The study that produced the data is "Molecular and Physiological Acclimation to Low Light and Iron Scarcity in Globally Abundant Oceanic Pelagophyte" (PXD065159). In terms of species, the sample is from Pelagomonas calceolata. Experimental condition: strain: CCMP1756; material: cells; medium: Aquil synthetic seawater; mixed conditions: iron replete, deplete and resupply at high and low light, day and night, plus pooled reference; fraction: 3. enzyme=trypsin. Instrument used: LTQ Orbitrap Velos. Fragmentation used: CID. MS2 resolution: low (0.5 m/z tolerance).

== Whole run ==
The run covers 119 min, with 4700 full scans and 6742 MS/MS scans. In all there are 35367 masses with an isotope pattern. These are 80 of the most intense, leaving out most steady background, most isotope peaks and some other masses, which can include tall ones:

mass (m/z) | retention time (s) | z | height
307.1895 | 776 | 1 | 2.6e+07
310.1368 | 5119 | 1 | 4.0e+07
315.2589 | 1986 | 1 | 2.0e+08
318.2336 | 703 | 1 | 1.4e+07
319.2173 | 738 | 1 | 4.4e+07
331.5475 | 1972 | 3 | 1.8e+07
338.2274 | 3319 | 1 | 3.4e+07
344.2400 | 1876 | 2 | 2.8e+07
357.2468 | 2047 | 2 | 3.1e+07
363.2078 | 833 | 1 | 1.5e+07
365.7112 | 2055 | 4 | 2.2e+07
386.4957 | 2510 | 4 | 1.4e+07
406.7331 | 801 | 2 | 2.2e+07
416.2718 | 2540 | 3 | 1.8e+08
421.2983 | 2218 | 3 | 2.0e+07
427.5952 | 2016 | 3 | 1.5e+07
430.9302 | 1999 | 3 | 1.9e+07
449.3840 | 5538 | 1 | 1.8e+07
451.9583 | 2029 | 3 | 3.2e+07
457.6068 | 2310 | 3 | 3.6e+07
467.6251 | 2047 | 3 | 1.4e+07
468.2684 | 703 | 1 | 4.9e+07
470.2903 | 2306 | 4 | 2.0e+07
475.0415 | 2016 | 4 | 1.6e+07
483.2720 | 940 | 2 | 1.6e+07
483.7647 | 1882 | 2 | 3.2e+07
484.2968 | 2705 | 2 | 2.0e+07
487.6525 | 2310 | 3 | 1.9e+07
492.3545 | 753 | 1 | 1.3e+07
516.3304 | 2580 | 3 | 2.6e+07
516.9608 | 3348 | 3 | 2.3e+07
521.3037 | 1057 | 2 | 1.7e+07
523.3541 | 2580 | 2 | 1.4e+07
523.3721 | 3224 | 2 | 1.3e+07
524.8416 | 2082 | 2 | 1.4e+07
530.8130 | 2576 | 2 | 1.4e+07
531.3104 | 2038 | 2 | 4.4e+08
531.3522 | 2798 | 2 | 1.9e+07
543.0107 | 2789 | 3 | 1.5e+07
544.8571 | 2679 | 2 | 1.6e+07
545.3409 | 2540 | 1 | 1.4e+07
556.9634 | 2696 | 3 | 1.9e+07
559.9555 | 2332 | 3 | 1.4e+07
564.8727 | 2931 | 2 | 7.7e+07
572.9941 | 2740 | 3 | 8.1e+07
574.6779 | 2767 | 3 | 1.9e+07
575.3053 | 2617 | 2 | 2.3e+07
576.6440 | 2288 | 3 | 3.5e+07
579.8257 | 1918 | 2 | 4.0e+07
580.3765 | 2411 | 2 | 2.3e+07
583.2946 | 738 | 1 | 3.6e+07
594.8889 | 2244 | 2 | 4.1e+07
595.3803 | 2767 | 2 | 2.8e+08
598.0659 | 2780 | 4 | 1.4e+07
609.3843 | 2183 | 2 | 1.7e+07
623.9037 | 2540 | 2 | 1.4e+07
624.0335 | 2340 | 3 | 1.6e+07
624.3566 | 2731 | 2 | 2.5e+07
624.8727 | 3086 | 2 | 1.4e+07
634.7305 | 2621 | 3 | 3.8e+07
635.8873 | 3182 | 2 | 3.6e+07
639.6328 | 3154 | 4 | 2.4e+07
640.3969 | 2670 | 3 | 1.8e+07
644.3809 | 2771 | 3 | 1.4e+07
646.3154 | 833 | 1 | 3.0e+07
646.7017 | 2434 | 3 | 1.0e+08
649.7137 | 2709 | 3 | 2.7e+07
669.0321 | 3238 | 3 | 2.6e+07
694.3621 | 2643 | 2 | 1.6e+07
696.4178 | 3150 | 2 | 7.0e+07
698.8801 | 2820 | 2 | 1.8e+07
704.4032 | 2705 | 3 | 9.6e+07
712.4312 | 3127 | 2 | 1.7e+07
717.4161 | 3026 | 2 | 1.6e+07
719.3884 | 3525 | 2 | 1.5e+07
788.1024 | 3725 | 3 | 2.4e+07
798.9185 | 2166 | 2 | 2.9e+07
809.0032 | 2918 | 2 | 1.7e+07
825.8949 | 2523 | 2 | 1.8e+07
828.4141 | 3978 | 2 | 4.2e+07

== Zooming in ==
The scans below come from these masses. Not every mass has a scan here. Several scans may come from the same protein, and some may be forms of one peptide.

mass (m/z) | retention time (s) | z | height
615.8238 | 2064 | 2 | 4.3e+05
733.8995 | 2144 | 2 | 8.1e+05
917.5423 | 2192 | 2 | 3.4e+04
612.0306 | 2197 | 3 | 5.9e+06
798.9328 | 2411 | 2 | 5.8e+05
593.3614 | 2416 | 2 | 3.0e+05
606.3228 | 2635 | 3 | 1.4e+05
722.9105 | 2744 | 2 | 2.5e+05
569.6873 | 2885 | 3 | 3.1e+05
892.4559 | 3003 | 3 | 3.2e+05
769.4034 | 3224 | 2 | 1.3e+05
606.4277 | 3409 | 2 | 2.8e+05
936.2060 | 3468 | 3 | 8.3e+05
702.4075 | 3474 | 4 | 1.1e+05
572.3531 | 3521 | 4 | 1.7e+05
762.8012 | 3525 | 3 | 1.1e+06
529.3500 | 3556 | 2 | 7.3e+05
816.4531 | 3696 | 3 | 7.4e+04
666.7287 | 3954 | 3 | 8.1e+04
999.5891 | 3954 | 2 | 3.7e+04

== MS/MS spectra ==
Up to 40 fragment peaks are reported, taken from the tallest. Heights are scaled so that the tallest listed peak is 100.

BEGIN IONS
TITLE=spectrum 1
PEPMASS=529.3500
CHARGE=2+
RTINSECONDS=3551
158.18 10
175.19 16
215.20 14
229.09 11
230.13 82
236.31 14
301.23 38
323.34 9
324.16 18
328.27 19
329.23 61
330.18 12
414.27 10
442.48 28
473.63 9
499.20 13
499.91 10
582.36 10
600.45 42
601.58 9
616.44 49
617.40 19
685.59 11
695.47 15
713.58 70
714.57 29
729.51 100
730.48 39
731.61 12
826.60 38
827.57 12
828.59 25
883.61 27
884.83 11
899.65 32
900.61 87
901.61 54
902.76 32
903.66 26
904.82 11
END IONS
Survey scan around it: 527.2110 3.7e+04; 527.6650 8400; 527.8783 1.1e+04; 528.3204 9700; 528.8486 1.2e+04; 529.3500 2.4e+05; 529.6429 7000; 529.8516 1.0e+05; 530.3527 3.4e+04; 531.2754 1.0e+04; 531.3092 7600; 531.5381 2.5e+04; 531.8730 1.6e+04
Peptide candidates: {"(tmt)-VIGTLLGR": 0.99}
Peaks accounted for:
729.51,y7
230.13,y4^2+
713.58,b5
329.23,b1
616.44,y6
600.45,b4
730.48,y7 iso1
826.60,b6
301.23,a1
714.57,b5 iso1
442.48,b2
883.61,b7
328.27,y3-NH3
617.40,y6 iso1
175.19,y1
695.47,b5-H2O
215.20,y2-NH3
827.57,b6 iso1
582.36,b4-H2O
414.27,a2
158.18,y1-NH3
601.58,b4 iso1

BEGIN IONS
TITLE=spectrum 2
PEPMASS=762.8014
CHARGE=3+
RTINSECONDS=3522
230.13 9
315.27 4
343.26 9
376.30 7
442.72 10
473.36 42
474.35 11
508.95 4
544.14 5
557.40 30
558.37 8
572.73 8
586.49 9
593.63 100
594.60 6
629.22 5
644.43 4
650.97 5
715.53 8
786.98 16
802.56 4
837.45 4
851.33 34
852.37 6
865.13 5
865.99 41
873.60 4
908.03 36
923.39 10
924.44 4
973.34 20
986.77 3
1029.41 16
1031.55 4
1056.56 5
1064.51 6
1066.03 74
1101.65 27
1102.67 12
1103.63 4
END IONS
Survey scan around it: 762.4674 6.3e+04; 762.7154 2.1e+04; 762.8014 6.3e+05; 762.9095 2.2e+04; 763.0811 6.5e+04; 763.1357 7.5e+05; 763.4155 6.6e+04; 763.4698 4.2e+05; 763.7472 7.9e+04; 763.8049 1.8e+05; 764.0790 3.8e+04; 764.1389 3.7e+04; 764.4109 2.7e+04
Peptide candidates: {"(tmt)-IVDSTGALDLK(tmt)EIPK(tmt)": 0.99}
Peaks accounted for:
593.63,y6^2+
473.36,y2
865.99,y12^2+
908.03,b13^2+
851.33,b12^2+
557.40,b3
1101.65,b9
1102.67,b9 iso1
474.35,y2 iso1
923.39,y13^2+
586.49,y3
343.26,b1
558.37,b3 iso1
715.53,y4
376.30,y1
650.97,y7^2+
802.56,b6
315.27,a1
644.43,b4
873.60,b7
986.77,b8

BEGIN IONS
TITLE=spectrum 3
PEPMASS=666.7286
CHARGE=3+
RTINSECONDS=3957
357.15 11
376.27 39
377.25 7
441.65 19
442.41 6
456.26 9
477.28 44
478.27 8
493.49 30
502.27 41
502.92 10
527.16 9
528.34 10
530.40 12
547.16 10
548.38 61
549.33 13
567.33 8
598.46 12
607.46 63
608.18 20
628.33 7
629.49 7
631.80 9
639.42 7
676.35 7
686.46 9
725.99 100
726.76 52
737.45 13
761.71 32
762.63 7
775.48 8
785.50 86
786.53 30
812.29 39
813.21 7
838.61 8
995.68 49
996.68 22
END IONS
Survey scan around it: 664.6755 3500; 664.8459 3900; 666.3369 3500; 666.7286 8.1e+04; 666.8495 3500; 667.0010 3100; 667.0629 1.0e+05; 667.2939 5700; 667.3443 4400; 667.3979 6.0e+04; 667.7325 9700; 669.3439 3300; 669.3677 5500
Peptide candidates: {"(tmt)-EVDLVPLPMQVATK(tmt)": 0.99}
Peaks accounted for:
725.99,b11^2+
785.50,b5
607.46,y9^2+
548.38,y3
995.68,b7
477.28,y2
502.27,y7^2+
812.29,b13^2+
376.27,y1
761.71,b12^2+
493.49,y7-H2O^2+
786.53,b5 iso1
996.68,b7 iso1
549.33,y3 iso1
530.40,y3-H2O
598.46,y9-H2O^2+
547.16,b8^2+
686.46,b4
775.48,y5
478.27,y2 iso1
676.35,b10^2+
377.25,y1 iso1
629.49,y4-H2O

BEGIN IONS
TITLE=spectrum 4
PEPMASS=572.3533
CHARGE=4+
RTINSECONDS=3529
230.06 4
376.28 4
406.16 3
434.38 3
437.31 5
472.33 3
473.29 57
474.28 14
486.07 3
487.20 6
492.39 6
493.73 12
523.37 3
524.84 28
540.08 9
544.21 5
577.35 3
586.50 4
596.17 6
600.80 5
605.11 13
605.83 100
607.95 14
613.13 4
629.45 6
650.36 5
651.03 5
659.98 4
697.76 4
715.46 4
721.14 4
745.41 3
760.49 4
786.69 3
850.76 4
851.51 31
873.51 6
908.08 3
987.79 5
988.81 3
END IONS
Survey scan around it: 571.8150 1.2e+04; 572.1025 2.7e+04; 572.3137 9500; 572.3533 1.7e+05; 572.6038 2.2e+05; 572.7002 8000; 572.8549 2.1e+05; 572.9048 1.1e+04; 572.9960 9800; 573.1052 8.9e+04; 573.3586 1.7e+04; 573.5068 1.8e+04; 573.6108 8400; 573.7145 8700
Same neutral mass as scan 2, at another charge and at about the same time. The peaks in common include that scan's b7, y1, y2, y3, y4 and y7^2+.
Peptide candidates: {"(tmt)-IVDSTGALDLK(tmt)EIPK(tmt)": 0.99}
Peaks accounted for:
473.29,y2
607.95,b10^2+
474.28,y2 iso1
493.73,b8^2+
873.51,b7
437.31,b7^2+
651.03,y7^2+
586.50,y3
715.46,y4
376.28,y1
745.41,b5
786.69,b11^2+

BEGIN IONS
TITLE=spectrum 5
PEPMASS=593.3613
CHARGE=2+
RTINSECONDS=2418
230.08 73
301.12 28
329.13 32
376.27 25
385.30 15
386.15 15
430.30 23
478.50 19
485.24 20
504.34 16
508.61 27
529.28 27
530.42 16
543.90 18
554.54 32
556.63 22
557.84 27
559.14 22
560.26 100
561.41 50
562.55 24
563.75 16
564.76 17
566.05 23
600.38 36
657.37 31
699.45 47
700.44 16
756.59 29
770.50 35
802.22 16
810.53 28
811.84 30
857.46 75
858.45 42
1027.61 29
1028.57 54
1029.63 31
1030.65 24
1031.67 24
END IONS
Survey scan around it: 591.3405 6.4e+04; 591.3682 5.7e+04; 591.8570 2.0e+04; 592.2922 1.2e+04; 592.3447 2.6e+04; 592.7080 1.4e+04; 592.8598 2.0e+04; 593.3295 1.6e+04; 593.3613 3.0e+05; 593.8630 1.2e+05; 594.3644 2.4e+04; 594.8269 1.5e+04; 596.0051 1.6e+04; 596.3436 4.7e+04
Peptide candidates: {"(tmt)-VTVAVASGPR": 0.99}
Peaks accounted for:
857.46,y9
699.45,b5
858.45,y9 iso1
600.38,b4
770.50,b6
329.13,y3 or b1
657.37,y7
301.12,a1
529.28,b3
430.30,b2
700.44,b5 iso1

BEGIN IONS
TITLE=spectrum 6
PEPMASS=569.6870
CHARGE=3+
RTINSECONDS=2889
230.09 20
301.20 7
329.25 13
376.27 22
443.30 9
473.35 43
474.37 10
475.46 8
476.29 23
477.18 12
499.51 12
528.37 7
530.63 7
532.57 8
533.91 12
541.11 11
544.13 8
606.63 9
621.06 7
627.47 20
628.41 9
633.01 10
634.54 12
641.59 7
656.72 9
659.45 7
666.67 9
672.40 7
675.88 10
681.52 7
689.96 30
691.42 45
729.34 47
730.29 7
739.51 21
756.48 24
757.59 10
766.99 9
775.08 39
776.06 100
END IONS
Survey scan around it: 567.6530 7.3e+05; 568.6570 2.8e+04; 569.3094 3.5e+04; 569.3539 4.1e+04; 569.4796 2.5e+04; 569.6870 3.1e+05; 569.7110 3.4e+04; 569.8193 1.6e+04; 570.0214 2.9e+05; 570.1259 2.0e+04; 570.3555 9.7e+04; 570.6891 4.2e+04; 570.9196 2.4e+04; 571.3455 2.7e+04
Peptide candidates: {"(tmt)-VNIAPARPWPK(tmt)": 0.95}
Peaks accounted for:
473.35,y2
689.96,y10^2+
756.48,y4
476.29,b7^2+
376.27,y1
627.47,b4
329.25,b1
541.11,y7^2+
474.37,y2 iso1
757.59,y4 iso1
633.01,y9^2+
628.41,b4 iso1
666.67,b10^2+
443.30,b2
528.37,a3
659.45,y3
301.20,a1

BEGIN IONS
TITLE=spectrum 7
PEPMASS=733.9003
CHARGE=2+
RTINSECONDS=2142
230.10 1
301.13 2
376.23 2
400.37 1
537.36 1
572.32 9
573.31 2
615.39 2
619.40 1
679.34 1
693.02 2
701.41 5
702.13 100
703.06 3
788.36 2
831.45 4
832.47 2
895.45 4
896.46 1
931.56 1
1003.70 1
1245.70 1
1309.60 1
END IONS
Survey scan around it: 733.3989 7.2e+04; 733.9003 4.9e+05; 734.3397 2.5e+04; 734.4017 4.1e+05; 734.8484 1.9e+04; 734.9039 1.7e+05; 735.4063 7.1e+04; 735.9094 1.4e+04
Peptide candidates: {"(tmt)-AVGDSEGM(ox)VK(tmt)": 0.90}
Peaks accounted for:
572.32,b4
895.45,y6
573.31,b4 iso1
788.36,b6
301.13,b1
376.23,y1
896.46,y6 iso1
679.34,y4

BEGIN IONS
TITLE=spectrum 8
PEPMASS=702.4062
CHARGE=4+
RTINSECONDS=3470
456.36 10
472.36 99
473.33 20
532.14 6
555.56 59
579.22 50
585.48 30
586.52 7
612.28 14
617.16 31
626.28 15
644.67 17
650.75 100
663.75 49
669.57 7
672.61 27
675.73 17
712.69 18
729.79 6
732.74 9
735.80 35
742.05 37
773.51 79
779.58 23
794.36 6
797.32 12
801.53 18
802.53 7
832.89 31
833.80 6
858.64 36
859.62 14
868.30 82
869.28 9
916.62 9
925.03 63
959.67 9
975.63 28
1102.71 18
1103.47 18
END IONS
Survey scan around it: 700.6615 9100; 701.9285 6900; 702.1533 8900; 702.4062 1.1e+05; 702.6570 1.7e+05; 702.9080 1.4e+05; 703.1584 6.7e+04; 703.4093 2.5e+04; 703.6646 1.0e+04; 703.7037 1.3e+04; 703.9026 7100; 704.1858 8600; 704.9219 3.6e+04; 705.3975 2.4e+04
Peptide candidates: {"(tmt)-LGPGK(tmt)PLEVDQAALTGESLPVTR": 0.99}
Peaks accounted for:
472.36,y4
868.30,b13^2+
925.03,b14^2+
858.64,y8
832.89,b12^2+
585.48,y5
473.33,y4 iso1
1102.71,b18-H2O^2+
801.53,y7
675.73,b9^2+
626.28,b8^2+
859.62,y8 iso1
797.32,b11^2+
456.36,b5^2+
959.67,y9
586.52,y5 iso1
802.53,y7 iso1
729.79,y14^2+

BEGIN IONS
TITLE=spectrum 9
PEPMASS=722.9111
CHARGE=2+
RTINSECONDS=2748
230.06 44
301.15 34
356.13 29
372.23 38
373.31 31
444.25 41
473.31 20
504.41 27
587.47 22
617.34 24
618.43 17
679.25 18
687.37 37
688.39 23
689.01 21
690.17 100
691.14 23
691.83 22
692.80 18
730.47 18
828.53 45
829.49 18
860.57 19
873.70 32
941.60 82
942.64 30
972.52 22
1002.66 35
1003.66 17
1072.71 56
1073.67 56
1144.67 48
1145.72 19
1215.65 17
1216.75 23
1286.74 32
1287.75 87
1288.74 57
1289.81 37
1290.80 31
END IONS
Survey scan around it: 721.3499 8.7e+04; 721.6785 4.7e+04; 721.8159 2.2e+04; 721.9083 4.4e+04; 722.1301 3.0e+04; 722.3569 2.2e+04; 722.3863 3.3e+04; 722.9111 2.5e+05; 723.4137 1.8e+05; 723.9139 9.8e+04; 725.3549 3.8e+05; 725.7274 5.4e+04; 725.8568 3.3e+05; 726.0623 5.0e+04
Peptide candidates: {"(tmt)-AATNQILMPTR": 0.99}
Peaks accounted for:
941.60,b7
1072.71,b8
1073.67,y9
1144.67,y10
828.53,b6
372.23,b2
301.15,b1
942.64,b7 iso1
356.13,y3-NH3
504.41,y4
617.34,y5
972.52,y8
587.47,b4
473.31,b3
1145.72,y10 iso1
730.47,y6
829.49,b6 iso1

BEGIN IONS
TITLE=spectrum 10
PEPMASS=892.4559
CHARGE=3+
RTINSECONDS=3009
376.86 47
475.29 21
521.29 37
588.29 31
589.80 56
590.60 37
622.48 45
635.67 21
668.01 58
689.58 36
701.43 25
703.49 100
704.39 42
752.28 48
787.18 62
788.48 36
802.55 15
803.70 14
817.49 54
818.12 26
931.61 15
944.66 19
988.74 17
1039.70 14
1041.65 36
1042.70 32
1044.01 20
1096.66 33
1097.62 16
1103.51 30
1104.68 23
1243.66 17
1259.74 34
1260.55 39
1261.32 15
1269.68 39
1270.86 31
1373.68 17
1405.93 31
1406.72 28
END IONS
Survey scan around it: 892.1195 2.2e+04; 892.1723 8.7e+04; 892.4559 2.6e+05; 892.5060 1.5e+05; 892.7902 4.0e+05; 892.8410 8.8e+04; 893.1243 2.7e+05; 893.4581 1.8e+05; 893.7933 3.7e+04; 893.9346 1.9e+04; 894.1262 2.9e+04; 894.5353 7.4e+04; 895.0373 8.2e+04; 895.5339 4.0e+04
Peptide candidates: {"(tmt)-AGTEITEGDTVEFGTADYK(tmt)GR": 0.99}
Peaks accounted for:
787.18,y12^2+
752.28,y4
376.86,y4^2+
622.48,y9^2+
1096.66,y8
588.29,b4
1103.51,b9
701.43,b5
1104.68,b9 iso1
1044.01,b18^2+
1243.66,y9
1097.62,y8 iso1
931.61,b7
802.55,b6
1039.70,y7

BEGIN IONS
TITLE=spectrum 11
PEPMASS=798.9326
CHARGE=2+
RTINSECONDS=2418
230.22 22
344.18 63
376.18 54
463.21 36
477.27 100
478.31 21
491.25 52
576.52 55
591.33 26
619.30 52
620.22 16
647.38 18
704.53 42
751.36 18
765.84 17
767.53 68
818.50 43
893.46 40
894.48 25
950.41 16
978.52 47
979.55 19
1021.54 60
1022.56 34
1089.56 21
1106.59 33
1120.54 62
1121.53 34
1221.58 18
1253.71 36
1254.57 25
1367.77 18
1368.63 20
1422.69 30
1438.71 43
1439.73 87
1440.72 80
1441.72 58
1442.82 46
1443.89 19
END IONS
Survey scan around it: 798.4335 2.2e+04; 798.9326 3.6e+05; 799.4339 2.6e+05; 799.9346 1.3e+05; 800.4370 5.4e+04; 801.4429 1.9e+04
Peptide candidates: {"(tmt)-NFQC(cam)NGAVTK(tmt)": 0.99}
Peaks accounted for:
477.27,y2
344.18,b1
1120.54,b8
1021.54,b7
576.52,y3
376.18,y1
619.30,b3
491.25,b2
978.52,y7
818.50,y6
704.53,y5
893.46,b5
1253.71,y9
463.21,a2
1022.56,b7 iso1
1121.53,b8 iso1
1106.59,y8
591.33,a3
1254.57,y9 iso1
894.48,b5 iso1
478.31,y2 iso1
1089.56,y8-NH3
979.55,y7 iso1
647.38,y4
1221.58,b9
751.36,a4
950.41,b6
620.22,b3 iso1

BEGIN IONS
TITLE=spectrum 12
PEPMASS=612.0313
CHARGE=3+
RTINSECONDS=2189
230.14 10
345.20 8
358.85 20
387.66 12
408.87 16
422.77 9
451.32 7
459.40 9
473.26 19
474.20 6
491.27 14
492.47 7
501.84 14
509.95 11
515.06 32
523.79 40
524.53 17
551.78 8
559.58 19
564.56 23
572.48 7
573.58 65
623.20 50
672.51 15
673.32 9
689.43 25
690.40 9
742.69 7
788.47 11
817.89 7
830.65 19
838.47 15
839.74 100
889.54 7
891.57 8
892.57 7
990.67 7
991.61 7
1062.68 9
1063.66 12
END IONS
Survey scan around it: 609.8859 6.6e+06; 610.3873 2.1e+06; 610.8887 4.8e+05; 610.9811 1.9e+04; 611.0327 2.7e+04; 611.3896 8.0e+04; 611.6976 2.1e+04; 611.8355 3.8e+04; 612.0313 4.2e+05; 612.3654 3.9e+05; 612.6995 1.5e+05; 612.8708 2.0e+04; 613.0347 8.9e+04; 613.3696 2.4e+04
Peptide candidates: {"(tmt)-K(tmt)EGATTVVVTGASR": 0.99}
Peaks accounted for:
573.58,b7^2+
623.20,b8^2+
523.79,b6^2+
515.06,b6-H2O^2+
689.43,y7
564.56,b7-H2O^2+
358.85,b2^2+
559.58,a1 or y12^2+
830.65,b13^2+
473.26,y5-H2O or b5^2+
672.51,b9^2+
491.27,y5
387.66,b3^2+
788.47,y8
422.77,b4^2+
690.40,y7 iso1
345.20,y7^2+
742.69,b11-H2O^2+
889.54,y9
572.48,y6-H2O
990.67,y10

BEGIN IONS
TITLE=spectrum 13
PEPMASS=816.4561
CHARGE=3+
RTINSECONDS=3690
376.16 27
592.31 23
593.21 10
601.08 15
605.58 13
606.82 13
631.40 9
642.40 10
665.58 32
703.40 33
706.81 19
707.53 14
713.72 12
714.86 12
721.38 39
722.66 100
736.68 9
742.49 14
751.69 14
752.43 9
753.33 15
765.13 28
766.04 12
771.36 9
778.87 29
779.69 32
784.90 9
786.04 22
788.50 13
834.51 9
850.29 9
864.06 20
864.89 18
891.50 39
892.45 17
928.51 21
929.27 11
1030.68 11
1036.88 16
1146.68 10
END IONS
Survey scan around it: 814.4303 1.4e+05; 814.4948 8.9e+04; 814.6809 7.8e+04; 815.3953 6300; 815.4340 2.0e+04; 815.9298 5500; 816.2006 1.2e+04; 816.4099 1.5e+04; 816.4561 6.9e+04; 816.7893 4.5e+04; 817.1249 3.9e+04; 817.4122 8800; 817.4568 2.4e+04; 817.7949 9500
Peptide candidates: {"(tmt)-RPFTEGLGLENLGIETDK(tmt)": 0.99}
Peaks accounted for:
722.66,b11^2+
721.38,y4
891.50,y6
703.40,y4-H2O or a4
665.58,b10^2+
778.87,b12^2+
376.16,y1
592.31,y3
928.51,b15^2+
864.06,b14^2+
892.45,y6 iso1
1036.88,b17^2+
601.08,b9^2+
1030.68,b7
593.21,y3 iso1
834.51,y5

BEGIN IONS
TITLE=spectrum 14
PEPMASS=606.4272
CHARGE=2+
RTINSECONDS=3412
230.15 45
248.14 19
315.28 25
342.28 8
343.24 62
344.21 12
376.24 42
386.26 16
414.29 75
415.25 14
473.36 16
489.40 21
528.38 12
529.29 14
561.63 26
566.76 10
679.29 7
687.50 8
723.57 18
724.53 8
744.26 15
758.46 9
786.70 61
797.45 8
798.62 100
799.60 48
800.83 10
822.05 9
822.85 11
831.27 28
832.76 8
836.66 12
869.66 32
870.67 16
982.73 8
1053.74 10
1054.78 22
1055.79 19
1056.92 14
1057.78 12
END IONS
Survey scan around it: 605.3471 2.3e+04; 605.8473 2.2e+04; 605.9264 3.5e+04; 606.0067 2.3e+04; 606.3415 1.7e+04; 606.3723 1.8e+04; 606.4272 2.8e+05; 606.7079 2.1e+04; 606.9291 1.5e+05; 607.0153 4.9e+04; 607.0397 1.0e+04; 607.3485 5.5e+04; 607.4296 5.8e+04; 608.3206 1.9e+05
Peptide candidates: {"(tmt)-LAPVLLK(tmt)": 0.90}
Peaks accounted for:
798.62,y5
414.29,b2
343.24,b1
799.60,y5 iso1
376.24,y1
869.66,y6
315.28,a1
489.40,y2
723.57,b5
386.26,a2
870.67,y6 iso1
415.25,b2 iso1
836.66,b6
724.53,b5 iso1
342.28,y4-H2O^2+

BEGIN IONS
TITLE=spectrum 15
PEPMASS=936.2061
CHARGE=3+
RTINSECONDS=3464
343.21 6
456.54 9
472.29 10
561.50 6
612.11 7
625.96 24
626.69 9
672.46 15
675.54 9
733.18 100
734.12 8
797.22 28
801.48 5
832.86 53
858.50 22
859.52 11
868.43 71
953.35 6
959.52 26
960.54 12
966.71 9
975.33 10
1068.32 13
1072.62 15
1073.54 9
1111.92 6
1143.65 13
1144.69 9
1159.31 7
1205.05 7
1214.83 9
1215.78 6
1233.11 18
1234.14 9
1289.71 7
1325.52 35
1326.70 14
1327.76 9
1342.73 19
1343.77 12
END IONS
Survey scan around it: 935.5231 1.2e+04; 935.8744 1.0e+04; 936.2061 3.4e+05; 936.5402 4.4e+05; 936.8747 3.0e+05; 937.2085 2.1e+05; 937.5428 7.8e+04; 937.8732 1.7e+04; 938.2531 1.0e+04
The same neutral mass as scan 8, in a different charge state and at about the same time. Shared peaks include that scan's b9^2+, b11^2+, b12^2+, b13^2+, y4, y7, y8 and y9.
Peptide candidates: {"(tmt)-LGPGK(tmt)PLEVDQAALTGESLPVTR": 0.99}
Peaks accounted for:
733.18,b10^2+
868.43,b13^2+
832.86,b12^2+
797.22,b11^2+
959.52,y9
625.96,b8^2+
858.50,y8
1342.73,y13
1233.11,y22^2+
1072.62,y10
672.46,y6
1068.32,b17^2+
1143.65,y11
1343.77,y13 iso1
960.54,y9 iso1
859.52,y8 iso1
472.29,y4
975.33,b15^2+
1073.54,y10 iso1
1144.69,y11 iso1
456.54,b5^2+
1214.83,y12
675.54,b9^2+
1159.31,b19-H2O^2+
343.21,b1
561.50,b7^2+
1215.78,y12 iso1
1111.92,b18^2+
801.48,y7

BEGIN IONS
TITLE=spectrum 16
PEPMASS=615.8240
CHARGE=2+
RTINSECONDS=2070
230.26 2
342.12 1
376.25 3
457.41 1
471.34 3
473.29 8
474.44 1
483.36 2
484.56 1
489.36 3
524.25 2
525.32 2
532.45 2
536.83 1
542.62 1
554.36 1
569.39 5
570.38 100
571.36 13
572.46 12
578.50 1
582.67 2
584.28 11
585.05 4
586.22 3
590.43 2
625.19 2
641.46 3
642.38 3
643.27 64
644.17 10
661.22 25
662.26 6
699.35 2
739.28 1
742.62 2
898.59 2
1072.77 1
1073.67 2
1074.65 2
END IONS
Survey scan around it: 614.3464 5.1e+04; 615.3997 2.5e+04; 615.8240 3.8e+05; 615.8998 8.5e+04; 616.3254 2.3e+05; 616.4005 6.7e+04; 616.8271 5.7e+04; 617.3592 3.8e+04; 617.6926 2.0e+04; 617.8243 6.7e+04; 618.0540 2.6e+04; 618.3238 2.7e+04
Peptide candidates: {"(ac)-SETETAPPK(tmt)": 0.85, "other": 0.15}
Peaks accounted for:
570.38,y3
643.27,b6-H2O
661.22,b6
571.36,y3 iso1
644.17,b6-H2O iso1
473.29,y2
662.26,b6 iso1
641.46,y4
489.36,b4
471.34,b4-H2O
376.25,y1
742.62,y5
590.43,b5
474.44,y2 iso1

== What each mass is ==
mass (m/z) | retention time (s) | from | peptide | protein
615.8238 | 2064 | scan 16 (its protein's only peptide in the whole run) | (ac)-SETETAPPK(tmt) | RRM domain-containing protein (A0A7S3ZRZ5) (rests on one peptide)
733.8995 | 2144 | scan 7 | (tmt)-AVGDSEGM(ox)VK(tmt) | Dihydrolipoyl dehydrogenase (A0A7S3ZWC8)
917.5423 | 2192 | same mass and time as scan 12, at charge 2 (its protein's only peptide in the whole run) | (tmt)-K(tmt)EGATTVVVTGASR | 3-oxoacyl-[acyl-carrier-protein] reductase (A0A8J2WZY6) (rests on one peptide)
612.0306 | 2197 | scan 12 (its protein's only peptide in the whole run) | (tmt)-K(tmt)EGATTVVVTGASR | 3-oxoacyl-[acyl-carrier-protein] reductase (A0A8J2WZY6) (rests on one peptide)
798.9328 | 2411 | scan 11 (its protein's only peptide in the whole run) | (tmt)-NFQC(cam)NGAVTK(tmt) | SUI1 domain-containing protein (A0A7S4A8F8) (rests on one peptide)
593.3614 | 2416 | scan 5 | (tmt)-VTVAVASGPR | Cytosine-specific methyltransferase (A0A8J2SK52)
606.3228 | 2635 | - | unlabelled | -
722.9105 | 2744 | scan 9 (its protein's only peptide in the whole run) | (tmt)-AATNQILMPTR | Uncharacterized protein (A0A8J2WGY3) (rests on one peptide)
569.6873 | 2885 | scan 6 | (tmt)-VNIAPARPWPK(tmt) | CSD domain-containing protein (A0A8J2X0N6)
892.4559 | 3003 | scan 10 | (tmt)-AGTEITEGDTVEFGTADYK(tmt)GR | CSD domain-containing protein (A0A8J2X0N6)
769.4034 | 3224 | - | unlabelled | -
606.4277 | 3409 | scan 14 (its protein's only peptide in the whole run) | (tmt)-LAPVLLK(tmt) | Ubiquitin-like 1-activating enzyme E1A (A0A8J2T0A4) (rests on one peptide)
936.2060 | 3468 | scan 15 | (tmt)-LGPGK(tmt)PLEVDQAALTGESLPVTR | Plasma membrane ATPase (A0A7S4E5U2)
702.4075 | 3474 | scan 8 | (tmt)-LGPGK(tmt)PLEVDQAALTGESLPVTR | Plasma membrane ATPase (A0A7S4E5U2)
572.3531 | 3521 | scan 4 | (tmt)-IVDSTGALDLK(tmt)EIPK(tmt) | Dihydrolipoyl dehydrogenase (A0A7S3ZWC8)
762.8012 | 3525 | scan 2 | (tmt)-IVDSTGALDLK(tmt)EIPK(tmt) | Dihydrolipoyl dehydrogenase (A0A7S3ZWC8)
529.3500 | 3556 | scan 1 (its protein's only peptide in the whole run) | (tmt)-VIGTLLGR | MPN domain-containing protein (A0A8J2SS07) (rests on one peptide)
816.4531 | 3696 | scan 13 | (tmt)-RPFTEGLGLENLGIETDK(tmt) | Dihydrolipoyl dehydrogenase (A0A7S3ZWC8)
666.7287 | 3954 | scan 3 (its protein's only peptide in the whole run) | (tmt)-EVDLVPLPMQVATK(tmt) | ER membrane protein complex subunit 1 (A0A8J2SGY1) (rests on one peptide)
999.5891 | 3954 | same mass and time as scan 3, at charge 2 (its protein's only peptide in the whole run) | (tmt)-EVDLVPLPMQVATK(tmt) | ER membrane protein complex subunit 1 (A0A8J2SGY1) (rests on one peptide)

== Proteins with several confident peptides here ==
- Scans 2, 4, 7 and 13: 3 peptides of Dihydrolipoyl dehydrogenase (PCAL00307_LOCUS11496, A0A7S3ZWC8). These scans cover residues 235-249, 349-366 and 464-473 of its 541 residues.
- Scans 6 and 10: 2 peptides of CSD domain-containing protein (PECAL_2P26620, A0A8J2X0N6). These scans cover residues 186-206 and 238-248 of its 355 residues.